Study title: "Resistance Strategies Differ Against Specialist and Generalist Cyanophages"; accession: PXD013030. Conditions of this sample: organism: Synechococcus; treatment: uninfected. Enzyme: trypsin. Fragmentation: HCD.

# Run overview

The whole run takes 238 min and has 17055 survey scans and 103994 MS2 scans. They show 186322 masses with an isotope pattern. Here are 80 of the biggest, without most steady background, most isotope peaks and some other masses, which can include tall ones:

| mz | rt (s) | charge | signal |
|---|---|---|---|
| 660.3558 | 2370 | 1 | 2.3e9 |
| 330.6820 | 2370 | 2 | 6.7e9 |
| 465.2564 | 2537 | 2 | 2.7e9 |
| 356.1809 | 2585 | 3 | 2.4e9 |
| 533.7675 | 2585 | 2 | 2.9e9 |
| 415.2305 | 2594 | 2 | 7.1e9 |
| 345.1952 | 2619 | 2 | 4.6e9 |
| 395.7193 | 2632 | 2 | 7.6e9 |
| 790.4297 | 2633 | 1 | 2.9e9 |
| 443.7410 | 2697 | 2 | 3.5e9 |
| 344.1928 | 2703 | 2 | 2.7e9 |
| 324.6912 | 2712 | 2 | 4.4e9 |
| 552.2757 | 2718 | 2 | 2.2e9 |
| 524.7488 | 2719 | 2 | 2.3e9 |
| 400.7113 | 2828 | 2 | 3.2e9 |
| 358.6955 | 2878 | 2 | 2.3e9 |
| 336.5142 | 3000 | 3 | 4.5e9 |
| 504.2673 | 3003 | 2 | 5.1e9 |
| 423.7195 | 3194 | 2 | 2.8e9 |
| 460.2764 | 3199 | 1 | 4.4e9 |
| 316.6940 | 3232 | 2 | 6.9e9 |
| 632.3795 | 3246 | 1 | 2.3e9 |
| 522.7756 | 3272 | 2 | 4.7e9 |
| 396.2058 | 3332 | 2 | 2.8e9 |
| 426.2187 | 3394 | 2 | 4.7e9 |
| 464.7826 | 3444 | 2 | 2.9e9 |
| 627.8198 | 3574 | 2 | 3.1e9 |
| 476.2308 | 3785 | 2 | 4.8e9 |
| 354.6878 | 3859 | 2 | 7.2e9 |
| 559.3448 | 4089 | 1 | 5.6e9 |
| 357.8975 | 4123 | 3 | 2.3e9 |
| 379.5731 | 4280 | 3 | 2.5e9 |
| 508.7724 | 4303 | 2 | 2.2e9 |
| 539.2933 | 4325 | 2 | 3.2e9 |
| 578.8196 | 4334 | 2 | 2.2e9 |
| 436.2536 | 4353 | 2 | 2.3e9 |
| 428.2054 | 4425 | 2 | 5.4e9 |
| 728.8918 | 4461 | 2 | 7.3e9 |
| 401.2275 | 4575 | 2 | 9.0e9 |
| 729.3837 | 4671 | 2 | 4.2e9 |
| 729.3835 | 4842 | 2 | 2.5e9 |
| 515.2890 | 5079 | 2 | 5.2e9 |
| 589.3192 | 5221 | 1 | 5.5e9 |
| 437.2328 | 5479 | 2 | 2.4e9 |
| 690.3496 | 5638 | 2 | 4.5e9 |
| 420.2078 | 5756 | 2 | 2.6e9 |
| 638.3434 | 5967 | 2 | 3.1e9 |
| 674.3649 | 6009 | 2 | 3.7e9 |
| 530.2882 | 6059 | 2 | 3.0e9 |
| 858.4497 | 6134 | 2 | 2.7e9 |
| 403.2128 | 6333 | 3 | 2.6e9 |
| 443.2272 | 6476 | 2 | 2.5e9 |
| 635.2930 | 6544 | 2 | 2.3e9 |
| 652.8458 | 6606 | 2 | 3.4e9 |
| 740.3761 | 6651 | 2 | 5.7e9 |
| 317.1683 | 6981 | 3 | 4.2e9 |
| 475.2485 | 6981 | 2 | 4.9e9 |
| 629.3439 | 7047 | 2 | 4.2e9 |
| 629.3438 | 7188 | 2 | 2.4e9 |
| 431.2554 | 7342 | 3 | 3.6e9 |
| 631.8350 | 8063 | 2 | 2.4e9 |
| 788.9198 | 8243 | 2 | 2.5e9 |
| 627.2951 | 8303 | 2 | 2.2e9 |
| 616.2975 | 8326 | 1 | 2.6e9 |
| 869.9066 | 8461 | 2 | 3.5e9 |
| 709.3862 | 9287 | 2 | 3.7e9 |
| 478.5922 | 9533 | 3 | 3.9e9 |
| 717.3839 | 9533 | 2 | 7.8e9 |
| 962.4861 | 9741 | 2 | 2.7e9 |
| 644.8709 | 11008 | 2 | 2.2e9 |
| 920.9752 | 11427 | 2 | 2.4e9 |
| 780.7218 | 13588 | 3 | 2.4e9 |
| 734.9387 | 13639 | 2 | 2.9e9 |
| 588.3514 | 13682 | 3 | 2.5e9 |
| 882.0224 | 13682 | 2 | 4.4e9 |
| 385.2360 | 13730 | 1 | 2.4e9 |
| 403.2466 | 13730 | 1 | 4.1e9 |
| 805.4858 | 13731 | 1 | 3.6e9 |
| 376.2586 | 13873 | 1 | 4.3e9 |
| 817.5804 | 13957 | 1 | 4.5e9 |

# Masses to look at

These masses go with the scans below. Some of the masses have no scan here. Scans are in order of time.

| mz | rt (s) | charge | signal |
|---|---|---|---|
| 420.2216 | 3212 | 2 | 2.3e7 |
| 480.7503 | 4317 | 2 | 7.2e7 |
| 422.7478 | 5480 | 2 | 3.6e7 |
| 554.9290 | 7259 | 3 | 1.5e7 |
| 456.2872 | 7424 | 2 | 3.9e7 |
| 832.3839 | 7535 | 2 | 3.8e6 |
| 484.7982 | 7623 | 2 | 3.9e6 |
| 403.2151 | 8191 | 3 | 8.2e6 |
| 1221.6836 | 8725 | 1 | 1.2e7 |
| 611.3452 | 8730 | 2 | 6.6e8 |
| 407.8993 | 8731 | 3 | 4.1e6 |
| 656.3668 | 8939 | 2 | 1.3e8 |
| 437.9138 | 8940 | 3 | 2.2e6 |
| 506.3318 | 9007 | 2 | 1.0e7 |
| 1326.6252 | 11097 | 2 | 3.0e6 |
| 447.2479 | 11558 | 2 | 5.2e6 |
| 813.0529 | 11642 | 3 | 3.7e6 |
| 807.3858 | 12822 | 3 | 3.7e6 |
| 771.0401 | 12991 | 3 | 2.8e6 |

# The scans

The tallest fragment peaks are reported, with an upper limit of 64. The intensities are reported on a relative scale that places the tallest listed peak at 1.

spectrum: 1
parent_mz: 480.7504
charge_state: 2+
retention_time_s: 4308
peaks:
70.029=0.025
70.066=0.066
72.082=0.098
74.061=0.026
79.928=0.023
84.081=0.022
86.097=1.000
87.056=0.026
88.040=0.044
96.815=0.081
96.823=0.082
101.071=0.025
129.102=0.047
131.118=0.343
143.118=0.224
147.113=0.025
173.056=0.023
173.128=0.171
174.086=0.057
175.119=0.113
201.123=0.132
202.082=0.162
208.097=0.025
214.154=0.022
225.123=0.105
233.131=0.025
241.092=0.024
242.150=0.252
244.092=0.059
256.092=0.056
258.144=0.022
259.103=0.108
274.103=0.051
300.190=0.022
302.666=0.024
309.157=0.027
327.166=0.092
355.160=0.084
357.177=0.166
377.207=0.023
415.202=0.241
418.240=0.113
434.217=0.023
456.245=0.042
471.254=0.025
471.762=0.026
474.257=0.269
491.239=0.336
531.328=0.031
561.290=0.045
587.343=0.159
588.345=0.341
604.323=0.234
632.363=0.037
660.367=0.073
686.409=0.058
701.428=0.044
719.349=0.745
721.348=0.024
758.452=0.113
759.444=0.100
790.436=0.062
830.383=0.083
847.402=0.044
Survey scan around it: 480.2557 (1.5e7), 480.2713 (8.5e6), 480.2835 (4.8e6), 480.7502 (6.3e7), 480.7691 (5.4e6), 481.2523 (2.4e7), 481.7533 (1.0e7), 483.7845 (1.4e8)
Possible identities:
- LQDIGC[+57.0215]VR 99%
Peak assignments: 86.097: imm L/I | 719.349: y6 | 491.239: y4 | 242.150: b2 | 415.202: y7-H2O++ | 604.323: y5 | 357.177: b3 | 175.119: y1 | 225.123: b2-NH3 | 72.082: imm V | 830.383: y7-NH3 | 244.092: int. QD | 88.040: imm D | 847.402: y7 | 101.071: imm Q | 302.666: y5++ | 434.217: y3 | 214.154: a2

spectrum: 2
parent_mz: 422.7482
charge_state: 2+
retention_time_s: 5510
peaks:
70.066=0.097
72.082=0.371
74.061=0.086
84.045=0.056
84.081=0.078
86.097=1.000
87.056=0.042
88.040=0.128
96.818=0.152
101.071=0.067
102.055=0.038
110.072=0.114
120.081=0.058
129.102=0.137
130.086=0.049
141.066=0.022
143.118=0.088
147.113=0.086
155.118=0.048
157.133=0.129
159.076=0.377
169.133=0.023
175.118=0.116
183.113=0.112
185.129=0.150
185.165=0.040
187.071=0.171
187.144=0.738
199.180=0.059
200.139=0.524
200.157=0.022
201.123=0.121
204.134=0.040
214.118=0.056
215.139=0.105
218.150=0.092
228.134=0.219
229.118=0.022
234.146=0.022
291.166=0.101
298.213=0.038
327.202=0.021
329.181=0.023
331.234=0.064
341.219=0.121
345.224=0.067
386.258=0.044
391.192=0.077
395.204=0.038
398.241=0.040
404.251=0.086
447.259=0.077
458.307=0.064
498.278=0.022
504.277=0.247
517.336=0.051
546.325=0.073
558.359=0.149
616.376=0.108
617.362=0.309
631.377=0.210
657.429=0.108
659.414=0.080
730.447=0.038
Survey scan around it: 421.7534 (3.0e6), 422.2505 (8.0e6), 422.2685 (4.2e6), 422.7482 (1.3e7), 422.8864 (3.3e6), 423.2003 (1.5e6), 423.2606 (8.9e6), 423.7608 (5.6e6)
Possible identities:
- NLLLSER 98%
Peak assignments: 86.097: imm L/I | 200.139: a2 | 617.362: y5 | 504.277: y4 | 228.134: b2 | 341.219: b3 | 175.118: y1 | 391.192: y3 | 84.045: imm E-H2O | 87.056: a1 | 730.447: y6 | 102.055: imm E
Looks chimeric with: TLNLIGSK, charge 2, m/z 423.26; its peaks: 147.113: y1 | 215.139: b2 | 234.146: y2 | 291.166: y3 | 329.181: b3 | 404.251: y4 | 517.336: y5 | 631.377: y6

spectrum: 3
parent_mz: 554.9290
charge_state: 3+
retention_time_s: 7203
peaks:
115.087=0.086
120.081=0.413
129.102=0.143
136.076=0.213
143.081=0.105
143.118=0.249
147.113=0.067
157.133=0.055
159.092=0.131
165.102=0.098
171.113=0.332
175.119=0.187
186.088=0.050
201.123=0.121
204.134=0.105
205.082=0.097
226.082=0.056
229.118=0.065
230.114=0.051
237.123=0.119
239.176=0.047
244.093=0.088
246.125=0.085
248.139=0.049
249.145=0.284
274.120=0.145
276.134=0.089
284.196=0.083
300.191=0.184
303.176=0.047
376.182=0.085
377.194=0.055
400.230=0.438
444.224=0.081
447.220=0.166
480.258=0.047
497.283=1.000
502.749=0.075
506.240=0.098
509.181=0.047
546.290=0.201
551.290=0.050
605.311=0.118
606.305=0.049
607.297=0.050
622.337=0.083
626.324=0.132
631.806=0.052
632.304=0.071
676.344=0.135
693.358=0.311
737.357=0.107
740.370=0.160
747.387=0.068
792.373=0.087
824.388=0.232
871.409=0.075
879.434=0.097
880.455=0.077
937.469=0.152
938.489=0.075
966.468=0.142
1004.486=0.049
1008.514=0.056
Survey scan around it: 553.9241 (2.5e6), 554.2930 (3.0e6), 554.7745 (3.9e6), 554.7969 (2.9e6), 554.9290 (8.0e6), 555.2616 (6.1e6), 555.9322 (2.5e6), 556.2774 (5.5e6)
Possible identities:
- VALC[+57.0215]YGQMNEPPGAR 99%
Peak assignments: 497.283: y5 | 400.230: y4 | 171.113: b2 | 249.145: y5++ | 143.118: a2 | 136.076: imm Y | 175.119: y1 | 740.370: y7 | 274.120: int. LC[+57.0215] | 626.324: y6 | 244.093: int. NE | 792.373: b7 | 246.125: int. LC[+57.0215]-CO | 284.196: b3 | 444.224: b4 | 871.409: y8 | 226.082: int. NE-H2O | 186.088: int. GQ | 607.297: b5 | 480.258: y5-NH3 | 303.176: y3 | 509.181: int. C[+57.0215]YGQ

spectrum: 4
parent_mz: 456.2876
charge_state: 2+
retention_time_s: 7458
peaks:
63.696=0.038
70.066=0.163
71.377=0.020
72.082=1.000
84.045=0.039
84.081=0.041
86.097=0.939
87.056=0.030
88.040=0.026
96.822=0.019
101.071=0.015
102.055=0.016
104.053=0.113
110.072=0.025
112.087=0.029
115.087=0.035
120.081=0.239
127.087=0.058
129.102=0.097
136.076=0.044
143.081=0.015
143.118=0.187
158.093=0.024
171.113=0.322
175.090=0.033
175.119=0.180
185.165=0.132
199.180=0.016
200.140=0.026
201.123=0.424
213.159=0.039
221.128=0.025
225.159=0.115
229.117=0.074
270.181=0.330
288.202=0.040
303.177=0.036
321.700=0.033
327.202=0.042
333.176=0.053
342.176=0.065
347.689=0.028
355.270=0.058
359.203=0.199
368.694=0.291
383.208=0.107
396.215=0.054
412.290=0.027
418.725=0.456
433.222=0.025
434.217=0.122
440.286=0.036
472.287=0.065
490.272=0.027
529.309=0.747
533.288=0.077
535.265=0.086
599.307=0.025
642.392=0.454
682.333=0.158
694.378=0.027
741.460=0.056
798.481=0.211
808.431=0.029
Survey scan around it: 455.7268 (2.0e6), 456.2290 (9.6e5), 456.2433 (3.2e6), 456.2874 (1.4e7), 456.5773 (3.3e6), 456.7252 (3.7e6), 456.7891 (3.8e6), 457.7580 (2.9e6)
Possible identities:
- IGVIGLPSR 99%
Peak assignments: 72.082: imm V | 86.097: imm L/I | 529.309: y5 | 642.392: y6 | 270.181: b3 | 171.113: b2 | 798.481: y8 | 359.203: y3 | 143.118: a2 | 175.119: y1 | 70.066: imm P | 185.165: int. VI-CO | 342.176: y3-NH3 | 472.287: y4 | 741.460: y7 | 327.202: int. GVIG | 213.159: int. VI | 440.286: b5 | 321.700: y6++ | 112.087: imm R-NH3 | 412.290: a5 | 158.093: y1-NH3

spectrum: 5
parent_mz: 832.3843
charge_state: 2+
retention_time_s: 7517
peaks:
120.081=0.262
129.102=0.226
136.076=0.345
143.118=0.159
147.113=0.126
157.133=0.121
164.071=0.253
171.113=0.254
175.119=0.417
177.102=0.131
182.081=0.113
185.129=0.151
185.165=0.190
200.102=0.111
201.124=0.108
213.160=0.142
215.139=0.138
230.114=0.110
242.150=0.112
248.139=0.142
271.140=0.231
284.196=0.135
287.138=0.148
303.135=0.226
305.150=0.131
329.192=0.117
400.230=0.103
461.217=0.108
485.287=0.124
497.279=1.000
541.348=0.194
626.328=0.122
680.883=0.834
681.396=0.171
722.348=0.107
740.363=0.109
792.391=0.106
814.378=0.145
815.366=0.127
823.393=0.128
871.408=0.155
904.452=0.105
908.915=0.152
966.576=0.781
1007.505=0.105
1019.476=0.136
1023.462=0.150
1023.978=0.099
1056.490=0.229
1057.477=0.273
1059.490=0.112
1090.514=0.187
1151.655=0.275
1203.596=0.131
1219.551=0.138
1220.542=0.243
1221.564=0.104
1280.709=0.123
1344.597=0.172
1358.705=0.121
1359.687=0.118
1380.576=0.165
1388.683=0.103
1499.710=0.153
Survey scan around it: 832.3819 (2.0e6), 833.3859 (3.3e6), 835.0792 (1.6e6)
Relative to scan 3, the neutral mass is about 0.99 Da heavier. Shared peaks include scan 3's b2, b3, y1, y4, y5, y6, y7 and y8.
Possible identities:
- VALC[+57.0215]YGQ[+0.9840]MNEPPGAR 90%
- VALC[+57.0215]YGQMNEPPGAR picked at isotope +1 5%
Peak assignments under the best match: 497.279: y5 | 175.119: y1 | 136.076: imm Y | 1057.477: y10 | 171.113: b2 | 1220.542: y11 | 1380.576: y12 | 143.118: a2 | 871.408: y8 | 284.196: b3 | 626.328: y6 | 740.363: y7 | 722.348: y7-H2O | 400.230: y4

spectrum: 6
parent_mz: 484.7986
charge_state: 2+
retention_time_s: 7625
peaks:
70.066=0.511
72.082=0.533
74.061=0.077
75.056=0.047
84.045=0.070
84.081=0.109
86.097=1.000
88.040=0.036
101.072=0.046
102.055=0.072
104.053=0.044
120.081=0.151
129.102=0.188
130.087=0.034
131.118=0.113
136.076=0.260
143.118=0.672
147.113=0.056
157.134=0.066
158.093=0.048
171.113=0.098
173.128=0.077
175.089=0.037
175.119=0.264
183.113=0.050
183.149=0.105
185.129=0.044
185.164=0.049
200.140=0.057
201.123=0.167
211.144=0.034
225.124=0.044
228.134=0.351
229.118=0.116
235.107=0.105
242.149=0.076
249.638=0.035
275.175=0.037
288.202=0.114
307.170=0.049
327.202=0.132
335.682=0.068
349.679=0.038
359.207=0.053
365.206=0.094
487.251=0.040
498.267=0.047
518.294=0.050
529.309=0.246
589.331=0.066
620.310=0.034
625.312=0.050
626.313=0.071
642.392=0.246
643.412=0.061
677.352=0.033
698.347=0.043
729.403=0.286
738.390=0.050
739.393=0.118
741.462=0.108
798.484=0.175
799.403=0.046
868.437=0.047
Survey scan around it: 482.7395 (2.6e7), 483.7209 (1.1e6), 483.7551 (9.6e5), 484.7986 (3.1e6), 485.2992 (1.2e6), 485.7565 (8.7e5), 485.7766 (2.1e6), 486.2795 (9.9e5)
Relative to scan 4, the neutral mass is about 57.02 Da heavier. The peaks in common include that scan's y1, y3, y5, y6, y7 and y8. Shifted by that mass: scan 4's b2 to 228.134, b3 to 327.202.
Possible identities:
- [+57.0215]-IGVIGLPSR 85%
- other 15%
Peak assignments: 86.097: imm L/I | 143.118: a1 | 72.082: imm V | 70.066: imm P | 228.134: b2 | 175.119: y1 | 642.392: y6 | 529.309: y5 | 798.484: y8 | 327.202: b3 | 741.462: y7 | 183.149: int. LP-CO | 171.113: b1 | 200.140: a2 | 359.207: y3 | 158.093: y1-NH3 | 211.144: int. LP

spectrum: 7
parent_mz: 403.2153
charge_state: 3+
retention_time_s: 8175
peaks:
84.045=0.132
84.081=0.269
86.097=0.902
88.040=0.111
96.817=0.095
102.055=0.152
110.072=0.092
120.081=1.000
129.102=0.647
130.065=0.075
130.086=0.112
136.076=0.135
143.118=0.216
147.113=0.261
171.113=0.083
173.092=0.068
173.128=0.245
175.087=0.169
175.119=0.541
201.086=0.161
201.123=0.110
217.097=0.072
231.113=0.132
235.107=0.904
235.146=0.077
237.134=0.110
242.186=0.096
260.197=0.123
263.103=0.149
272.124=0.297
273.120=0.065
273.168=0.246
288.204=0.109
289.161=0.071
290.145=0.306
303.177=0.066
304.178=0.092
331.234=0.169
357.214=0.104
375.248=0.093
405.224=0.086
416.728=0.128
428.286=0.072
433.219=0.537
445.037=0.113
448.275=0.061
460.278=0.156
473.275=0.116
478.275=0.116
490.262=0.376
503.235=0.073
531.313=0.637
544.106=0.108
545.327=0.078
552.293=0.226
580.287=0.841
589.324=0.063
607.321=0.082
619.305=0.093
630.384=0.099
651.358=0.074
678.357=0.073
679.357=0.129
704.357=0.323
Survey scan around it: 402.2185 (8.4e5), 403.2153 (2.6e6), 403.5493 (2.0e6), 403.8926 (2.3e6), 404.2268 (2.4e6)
Possible identities:
- DFLKDVSIDR 99%
Peak assignments: 120.081: imm F | 235.107: a2 | 86.097: imm L/I | 175.119: y1 | 490.262: y4 | 704.357: y6 | 290.145: y2 | 84.081: imm K-NH3 | 263.103: b2 | 416.728: y7++ | 473.275: y8++ | 88.040: a1 | 357.214: int. LKD | 619.305: b5 | 273.120: y2-NH3 | 589.324: y5

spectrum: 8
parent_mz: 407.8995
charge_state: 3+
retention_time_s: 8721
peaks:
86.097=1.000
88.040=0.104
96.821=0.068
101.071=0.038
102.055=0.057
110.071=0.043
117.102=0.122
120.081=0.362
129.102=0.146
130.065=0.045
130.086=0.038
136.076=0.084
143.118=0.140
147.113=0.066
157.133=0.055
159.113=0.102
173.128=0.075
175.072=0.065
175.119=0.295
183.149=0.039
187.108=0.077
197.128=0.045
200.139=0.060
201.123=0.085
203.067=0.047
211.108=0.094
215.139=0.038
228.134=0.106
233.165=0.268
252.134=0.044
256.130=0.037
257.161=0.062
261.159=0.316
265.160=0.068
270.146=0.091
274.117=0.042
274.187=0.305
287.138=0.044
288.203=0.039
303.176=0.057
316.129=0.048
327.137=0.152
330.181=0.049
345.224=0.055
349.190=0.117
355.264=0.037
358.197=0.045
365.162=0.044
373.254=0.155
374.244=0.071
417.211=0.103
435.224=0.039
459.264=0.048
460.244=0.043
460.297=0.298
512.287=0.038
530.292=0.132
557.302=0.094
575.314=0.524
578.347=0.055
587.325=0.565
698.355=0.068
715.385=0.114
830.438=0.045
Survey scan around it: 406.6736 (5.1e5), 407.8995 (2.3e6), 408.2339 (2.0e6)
Possible identities:
- IFISSVDSVVR 99%
Peak assignments: 86.097: imm L/I | 575.314: y5 | 120.081: imm F | 261.159: b2 | 274.187: y2 | 175.119: y1 | 233.165: a2 | 373.254: y3 | 530.292: b5-H2O | 88.040: imm D | 159.113: int. SV-CO | 557.302: y5-H2O | 201.123: int. IS | 187.108: int. SV | 173.128: int. IS-CO | 374.244: b3 | 175.072: int. SS | 257.161: y2-NH3 | 203.067: int. DS | 830.438: y8-H2O | 435.224: int. FISS

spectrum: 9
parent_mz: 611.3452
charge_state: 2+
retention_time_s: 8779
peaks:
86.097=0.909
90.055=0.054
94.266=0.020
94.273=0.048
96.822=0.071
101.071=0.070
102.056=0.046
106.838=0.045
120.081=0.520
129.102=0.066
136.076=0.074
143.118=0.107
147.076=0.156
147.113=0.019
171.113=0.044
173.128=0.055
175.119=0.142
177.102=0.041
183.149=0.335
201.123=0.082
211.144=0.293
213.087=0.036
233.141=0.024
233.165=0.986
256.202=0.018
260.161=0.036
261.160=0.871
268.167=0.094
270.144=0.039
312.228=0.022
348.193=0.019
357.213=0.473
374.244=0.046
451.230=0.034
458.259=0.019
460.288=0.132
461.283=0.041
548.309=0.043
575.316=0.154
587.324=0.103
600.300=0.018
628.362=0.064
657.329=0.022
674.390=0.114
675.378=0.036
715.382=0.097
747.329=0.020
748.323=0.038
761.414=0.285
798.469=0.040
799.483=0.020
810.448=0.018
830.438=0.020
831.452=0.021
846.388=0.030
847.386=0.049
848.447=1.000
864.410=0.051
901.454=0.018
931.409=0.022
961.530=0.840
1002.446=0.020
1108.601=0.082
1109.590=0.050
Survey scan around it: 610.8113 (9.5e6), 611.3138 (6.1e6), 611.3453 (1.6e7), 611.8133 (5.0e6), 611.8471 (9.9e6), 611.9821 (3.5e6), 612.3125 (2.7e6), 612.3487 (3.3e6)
The same neutral mass as scan 8, in a different charge state. Recurring here: scan 8's b2, b3, y1 and y5.
Possible identities:
- IFISSVDSVVR 99%
Peak assignments: 848.447: y8 | 233.165: a2 | 86.097: imm L/I | 261.160: b2 | 961.530: y9 | 120.081: imm F | 761.414: y7 | 575.316: y5 | 175.119: y1 | 460.288: y4 | 674.390: y6 | 1108.601: y10 | 201.123: int. IS | 173.128: int. IS-CO | 374.244: b3 | 548.309: b5 | 830.438: y8-H2O | 348.193: int. FIS

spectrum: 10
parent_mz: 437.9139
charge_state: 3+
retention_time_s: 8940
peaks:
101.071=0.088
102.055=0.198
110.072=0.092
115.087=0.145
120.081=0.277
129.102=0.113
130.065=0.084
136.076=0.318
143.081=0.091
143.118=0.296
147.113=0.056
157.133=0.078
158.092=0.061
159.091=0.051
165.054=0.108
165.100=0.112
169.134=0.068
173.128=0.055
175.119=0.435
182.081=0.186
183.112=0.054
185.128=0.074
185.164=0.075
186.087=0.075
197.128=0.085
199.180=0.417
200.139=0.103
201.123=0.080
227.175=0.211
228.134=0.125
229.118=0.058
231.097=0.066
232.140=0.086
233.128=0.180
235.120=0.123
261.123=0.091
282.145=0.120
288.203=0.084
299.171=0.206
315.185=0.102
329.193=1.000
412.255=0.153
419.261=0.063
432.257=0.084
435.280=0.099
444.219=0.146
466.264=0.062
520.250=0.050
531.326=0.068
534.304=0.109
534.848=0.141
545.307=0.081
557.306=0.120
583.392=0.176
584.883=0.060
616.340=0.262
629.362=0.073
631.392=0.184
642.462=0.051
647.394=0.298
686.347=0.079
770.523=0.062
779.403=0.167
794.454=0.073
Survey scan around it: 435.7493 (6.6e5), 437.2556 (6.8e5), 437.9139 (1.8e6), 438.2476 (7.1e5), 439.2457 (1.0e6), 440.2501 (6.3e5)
Possible identities:
- VQALITELDPGR 99%
Peak assignments: 329.193: y3 | 175.119: y1 | 299.171: b3 | 102.055: imm E | 412.255: b4 | 444.219: y4 | 228.134: b2 | 557.306: y5 | 282.145: b3-NH3 | 165.100: y3++ | 200.139: a2 | 101.071: imm Q | 232.140: y2 | 686.347: y6 | 158.092: y1-NH3

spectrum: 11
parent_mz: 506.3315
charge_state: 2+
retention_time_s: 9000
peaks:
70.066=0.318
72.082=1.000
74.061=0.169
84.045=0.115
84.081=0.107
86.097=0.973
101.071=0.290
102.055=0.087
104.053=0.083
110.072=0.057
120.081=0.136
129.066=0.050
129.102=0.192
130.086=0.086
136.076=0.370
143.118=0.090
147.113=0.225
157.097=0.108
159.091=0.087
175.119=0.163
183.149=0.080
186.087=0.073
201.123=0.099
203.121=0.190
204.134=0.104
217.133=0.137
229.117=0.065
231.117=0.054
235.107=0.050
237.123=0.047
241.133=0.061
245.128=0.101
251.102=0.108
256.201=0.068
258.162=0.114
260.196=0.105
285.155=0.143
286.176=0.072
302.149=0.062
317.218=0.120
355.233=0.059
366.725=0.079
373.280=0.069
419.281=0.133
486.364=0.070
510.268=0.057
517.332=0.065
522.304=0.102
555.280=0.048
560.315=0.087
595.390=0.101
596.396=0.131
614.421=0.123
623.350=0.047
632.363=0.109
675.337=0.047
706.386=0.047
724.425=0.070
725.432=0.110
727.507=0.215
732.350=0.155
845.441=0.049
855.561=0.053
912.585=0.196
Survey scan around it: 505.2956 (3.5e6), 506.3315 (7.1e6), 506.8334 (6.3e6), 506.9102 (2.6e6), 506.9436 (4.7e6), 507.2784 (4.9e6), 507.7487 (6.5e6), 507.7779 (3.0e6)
Possible identities:
- VGQLQLLIK 99%
Peak assignments: 72.082: imm V | 86.097: imm L/I | 101.071: imm Q | 147.113: y1 | 727.507: y6 | 912.585: y8 | 129.102: a2 | 285.155: b3 | 614.421: y5 | 84.045: imm Q-NH3 | 157.097: b2 | 84.081: imm K-NH3 | 260.196: y2 | 130.086: y1-NH3 | 186.087: int. GQ | 486.364: y4 | 373.280: y3 | 355.233: int. LQL | 855.561: y7

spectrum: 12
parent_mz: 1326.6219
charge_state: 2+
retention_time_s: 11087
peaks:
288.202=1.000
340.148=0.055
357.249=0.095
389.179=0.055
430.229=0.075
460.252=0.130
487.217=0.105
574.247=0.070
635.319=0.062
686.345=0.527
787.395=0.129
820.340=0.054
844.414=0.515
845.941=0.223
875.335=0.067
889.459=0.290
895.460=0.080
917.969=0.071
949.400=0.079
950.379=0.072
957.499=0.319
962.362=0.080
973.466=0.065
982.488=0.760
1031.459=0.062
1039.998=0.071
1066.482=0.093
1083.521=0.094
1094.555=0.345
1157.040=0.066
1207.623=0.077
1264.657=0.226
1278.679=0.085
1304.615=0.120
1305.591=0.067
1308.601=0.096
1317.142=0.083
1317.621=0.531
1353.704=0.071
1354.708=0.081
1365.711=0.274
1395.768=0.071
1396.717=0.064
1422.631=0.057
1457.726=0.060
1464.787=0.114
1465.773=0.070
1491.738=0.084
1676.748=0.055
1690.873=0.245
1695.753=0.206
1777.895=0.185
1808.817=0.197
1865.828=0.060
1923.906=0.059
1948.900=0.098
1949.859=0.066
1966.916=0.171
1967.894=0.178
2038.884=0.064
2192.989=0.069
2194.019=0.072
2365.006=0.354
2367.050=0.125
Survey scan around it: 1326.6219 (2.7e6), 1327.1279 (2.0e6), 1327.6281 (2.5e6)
Possible identities:
- [-17.0265]-QVEFSDGESPEVTGLHLGTPEGDIR 99%
Peak assignments: 288.202: y2 | 982.488: y19++ | 1317.621: p-H2O++ | 686.345: y6 | 844.414: y8 | 2365.006: b23 | 1094.555: y10 | 957.499: y9 | 889.459: y17++ | 1365.711: y13 | 1690.873: y16 | 1264.657: y12 | 845.941: y16++ | 1695.753: b16 | 1808.817: b17 | 1777.895: y17 | 1966.916: b19 | 460.252: y4 | 787.395: y7 | 1464.787: y14 | 487.217: b4 | 1948.900: b19-H2O | 1083.521: y21++ | 962.362: b9 | 1207.623: y11 | 1039.998: y20++ | 574.247: b5 | 2192.989: b21 | 875.335: b8 | 1157.040: y22++ | 1949.859: b19-NH3 | 973.466: y19-H2O++ | 1865.828: b18 | 340.148: b3

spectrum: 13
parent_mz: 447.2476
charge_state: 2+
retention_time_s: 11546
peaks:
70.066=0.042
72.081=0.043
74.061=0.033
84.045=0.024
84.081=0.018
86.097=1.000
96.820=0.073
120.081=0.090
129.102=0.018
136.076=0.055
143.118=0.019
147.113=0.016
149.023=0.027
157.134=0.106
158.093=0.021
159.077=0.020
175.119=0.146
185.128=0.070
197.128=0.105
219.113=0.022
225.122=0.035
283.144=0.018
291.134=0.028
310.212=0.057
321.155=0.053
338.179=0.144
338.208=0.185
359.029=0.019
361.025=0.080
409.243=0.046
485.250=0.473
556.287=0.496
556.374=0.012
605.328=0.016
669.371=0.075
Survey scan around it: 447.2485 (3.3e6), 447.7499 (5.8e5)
Possible identities:
- [-17.0265]-QLLAFYR 99%
Peak assignments: 86.097: imm L/I | 556.287: y4 | 485.250: y3 | 338.208: b3 | 175.119: y1 | 338.179: y2 | 157.134: int. LA-CO | 197.128: a2 | 120.081: imm F | 669.371: y5 | 185.128: int. LA | 310.212: a3 | 136.076: imm Y | 321.155: y2-NH3 | 409.243: b4 | 225.122: b2 | 84.045: a1 | 219.113: int. AF | 158.093: y1-NH3

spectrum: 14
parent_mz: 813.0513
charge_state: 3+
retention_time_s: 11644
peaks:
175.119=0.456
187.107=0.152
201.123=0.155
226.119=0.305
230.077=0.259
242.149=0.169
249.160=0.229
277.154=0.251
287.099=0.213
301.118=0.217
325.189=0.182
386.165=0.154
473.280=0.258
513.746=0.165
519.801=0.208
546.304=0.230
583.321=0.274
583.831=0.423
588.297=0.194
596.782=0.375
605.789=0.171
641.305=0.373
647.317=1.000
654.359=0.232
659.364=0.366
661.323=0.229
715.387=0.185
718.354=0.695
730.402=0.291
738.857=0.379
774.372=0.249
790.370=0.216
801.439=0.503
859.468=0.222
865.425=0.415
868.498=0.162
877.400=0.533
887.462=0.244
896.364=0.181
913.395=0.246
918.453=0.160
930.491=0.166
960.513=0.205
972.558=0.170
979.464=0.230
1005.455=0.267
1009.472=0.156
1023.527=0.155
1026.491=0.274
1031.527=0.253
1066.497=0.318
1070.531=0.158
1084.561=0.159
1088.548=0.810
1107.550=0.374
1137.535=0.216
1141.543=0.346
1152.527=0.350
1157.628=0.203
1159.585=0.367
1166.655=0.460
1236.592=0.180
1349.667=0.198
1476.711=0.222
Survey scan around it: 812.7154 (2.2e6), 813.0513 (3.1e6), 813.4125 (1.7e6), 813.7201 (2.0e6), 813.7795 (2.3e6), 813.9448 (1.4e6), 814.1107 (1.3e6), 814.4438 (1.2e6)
Possible identities:
- NDGVNNADLITTAASNFAPDM[+15.9949]IR picked at isotope +1 95%
Peak assignments: 647.317: y5 | 718.354: y6 | 175.119: y1 | 865.425: y7 | 1066.497: y9 | 1026.491: b10 | 583.321: y5-CH4SO | 230.077: b2 | 913.395: b9 | 654.359: y6-CH4SO | 979.464: y8 | 1137.535: y10 | 287.099: b3 | 386.165: b4

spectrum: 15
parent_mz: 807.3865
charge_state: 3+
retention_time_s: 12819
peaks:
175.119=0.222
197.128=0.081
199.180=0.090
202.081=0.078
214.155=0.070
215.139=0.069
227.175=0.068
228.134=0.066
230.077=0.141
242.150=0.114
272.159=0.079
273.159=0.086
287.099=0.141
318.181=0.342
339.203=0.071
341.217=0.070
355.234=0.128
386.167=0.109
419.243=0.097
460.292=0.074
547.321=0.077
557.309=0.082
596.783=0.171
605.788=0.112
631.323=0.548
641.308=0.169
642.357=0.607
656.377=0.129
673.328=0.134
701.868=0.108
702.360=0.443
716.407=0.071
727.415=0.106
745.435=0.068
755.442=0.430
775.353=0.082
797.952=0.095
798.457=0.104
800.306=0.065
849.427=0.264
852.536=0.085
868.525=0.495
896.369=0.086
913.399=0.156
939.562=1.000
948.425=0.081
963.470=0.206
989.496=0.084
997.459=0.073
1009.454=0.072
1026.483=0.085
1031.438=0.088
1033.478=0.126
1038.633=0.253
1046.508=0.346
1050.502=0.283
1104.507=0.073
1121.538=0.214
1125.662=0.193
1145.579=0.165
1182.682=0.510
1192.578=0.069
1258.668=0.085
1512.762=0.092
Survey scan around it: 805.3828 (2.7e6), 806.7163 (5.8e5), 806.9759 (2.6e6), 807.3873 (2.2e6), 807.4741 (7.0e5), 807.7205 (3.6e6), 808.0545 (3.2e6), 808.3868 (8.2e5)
Possible identities:
- NDGVNNADLITTAASNFAPDMIR 99%
Peak assignments: 631.323: y5 | 702.360: y6 | 1050.502: y9 | 849.427: y7 | 175.119: y1 | 1121.538: y10 | 963.470: y8 | 913.399: b9 | 230.077: b2 | 287.099: b3 | 1033.478: y9-NH3 | 386.167: b4 | 419.243: y3 | 896.369: b9-NH3 | 1026.483: b10 | 202.081: a2 | 1104.507: y10-NH3 | 1009.454: b10-NH3 | 1192.578: y11
Looks chimeric with: QLLLVGTLADAVEDR, charge 2, m/z 806.95; its peaks: 242.150: b2 | 355.234: b3 | 775.353: y7 | 1046.508: y10 | 1145.579: y11 | 1258.668: y12

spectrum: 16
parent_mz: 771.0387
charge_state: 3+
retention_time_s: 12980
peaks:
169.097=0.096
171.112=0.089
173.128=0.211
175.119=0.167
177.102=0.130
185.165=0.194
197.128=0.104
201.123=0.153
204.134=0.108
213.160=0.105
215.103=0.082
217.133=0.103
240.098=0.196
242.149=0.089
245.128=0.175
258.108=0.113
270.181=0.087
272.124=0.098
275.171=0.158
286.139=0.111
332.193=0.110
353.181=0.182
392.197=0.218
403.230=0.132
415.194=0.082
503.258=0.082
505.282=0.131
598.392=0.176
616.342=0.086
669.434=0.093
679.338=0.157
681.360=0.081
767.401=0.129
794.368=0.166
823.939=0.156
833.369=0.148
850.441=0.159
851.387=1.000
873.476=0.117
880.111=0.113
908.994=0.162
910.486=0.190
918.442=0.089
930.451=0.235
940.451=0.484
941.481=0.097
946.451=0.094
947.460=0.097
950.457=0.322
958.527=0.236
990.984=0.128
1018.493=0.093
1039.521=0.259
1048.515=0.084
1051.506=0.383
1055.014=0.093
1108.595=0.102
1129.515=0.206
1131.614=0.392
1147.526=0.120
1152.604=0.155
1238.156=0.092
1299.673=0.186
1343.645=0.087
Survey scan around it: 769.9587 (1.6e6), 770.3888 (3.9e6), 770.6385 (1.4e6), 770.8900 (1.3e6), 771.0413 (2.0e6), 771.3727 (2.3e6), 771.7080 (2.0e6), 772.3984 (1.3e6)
Possible identities:
- VDGLDGFELGGSITVGDFEAGQK 99%
Peak assignments: 851.387: y8 | 1051.506: y10 | 950.457: y9 | 1129.515: b12-H2O | 240.098: int. EAG-H2O | 794.368: y7 | 275.171: y2 | 679.338: y6 | 833.369: b8 | 403.230: y4 | 1147.526: b12 | 258.108: int. EAG | 286.139: int. DGL | 332.193: y3 | 272.124: b3 | 947.460: b9 M+1 | 946.451: b9 | 1343.645: b14-H2O | 215.103: b2

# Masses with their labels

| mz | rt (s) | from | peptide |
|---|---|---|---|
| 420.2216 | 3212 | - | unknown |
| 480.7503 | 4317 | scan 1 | LQDIGC[+57.0215]VR |
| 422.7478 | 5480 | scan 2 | NLLLSER |
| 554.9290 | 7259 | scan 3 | VALC[+57.0215]YGQMNEPPGAR |
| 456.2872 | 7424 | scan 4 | IGVIGLPSR |
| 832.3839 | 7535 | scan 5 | VALC[+57.0215]YGQ[+0.9840]MNEPPGAR |
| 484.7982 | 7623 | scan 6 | [+57.0215]-IGVIGLPSR |
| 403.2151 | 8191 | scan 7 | DFLKDVSIDR |
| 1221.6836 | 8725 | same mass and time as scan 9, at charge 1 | IFISSVDSVVR |
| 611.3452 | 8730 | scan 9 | IFISSVDSVVR |
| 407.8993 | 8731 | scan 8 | IFISSVDSVVR |
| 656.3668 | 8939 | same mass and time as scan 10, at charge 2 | VQALITELDPGR |
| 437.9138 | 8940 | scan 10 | VQALITELDPGR |
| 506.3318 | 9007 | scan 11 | VGQLQLLIK |
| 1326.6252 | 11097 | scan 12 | [-17.0265]-QVEFSDGESPEVTGLHLGTPEGDIR |
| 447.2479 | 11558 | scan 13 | [-17.0265]-QLLAFYR |
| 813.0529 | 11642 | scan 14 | NDGVNNADLITTAASNFAPDM[+15.9949]IR picked at isotope +1 |
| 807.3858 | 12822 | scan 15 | NDGVNNADLITTAASNFAPDMIR |
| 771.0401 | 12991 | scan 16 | VDGLDGFELGGSITVGDFEAGQK |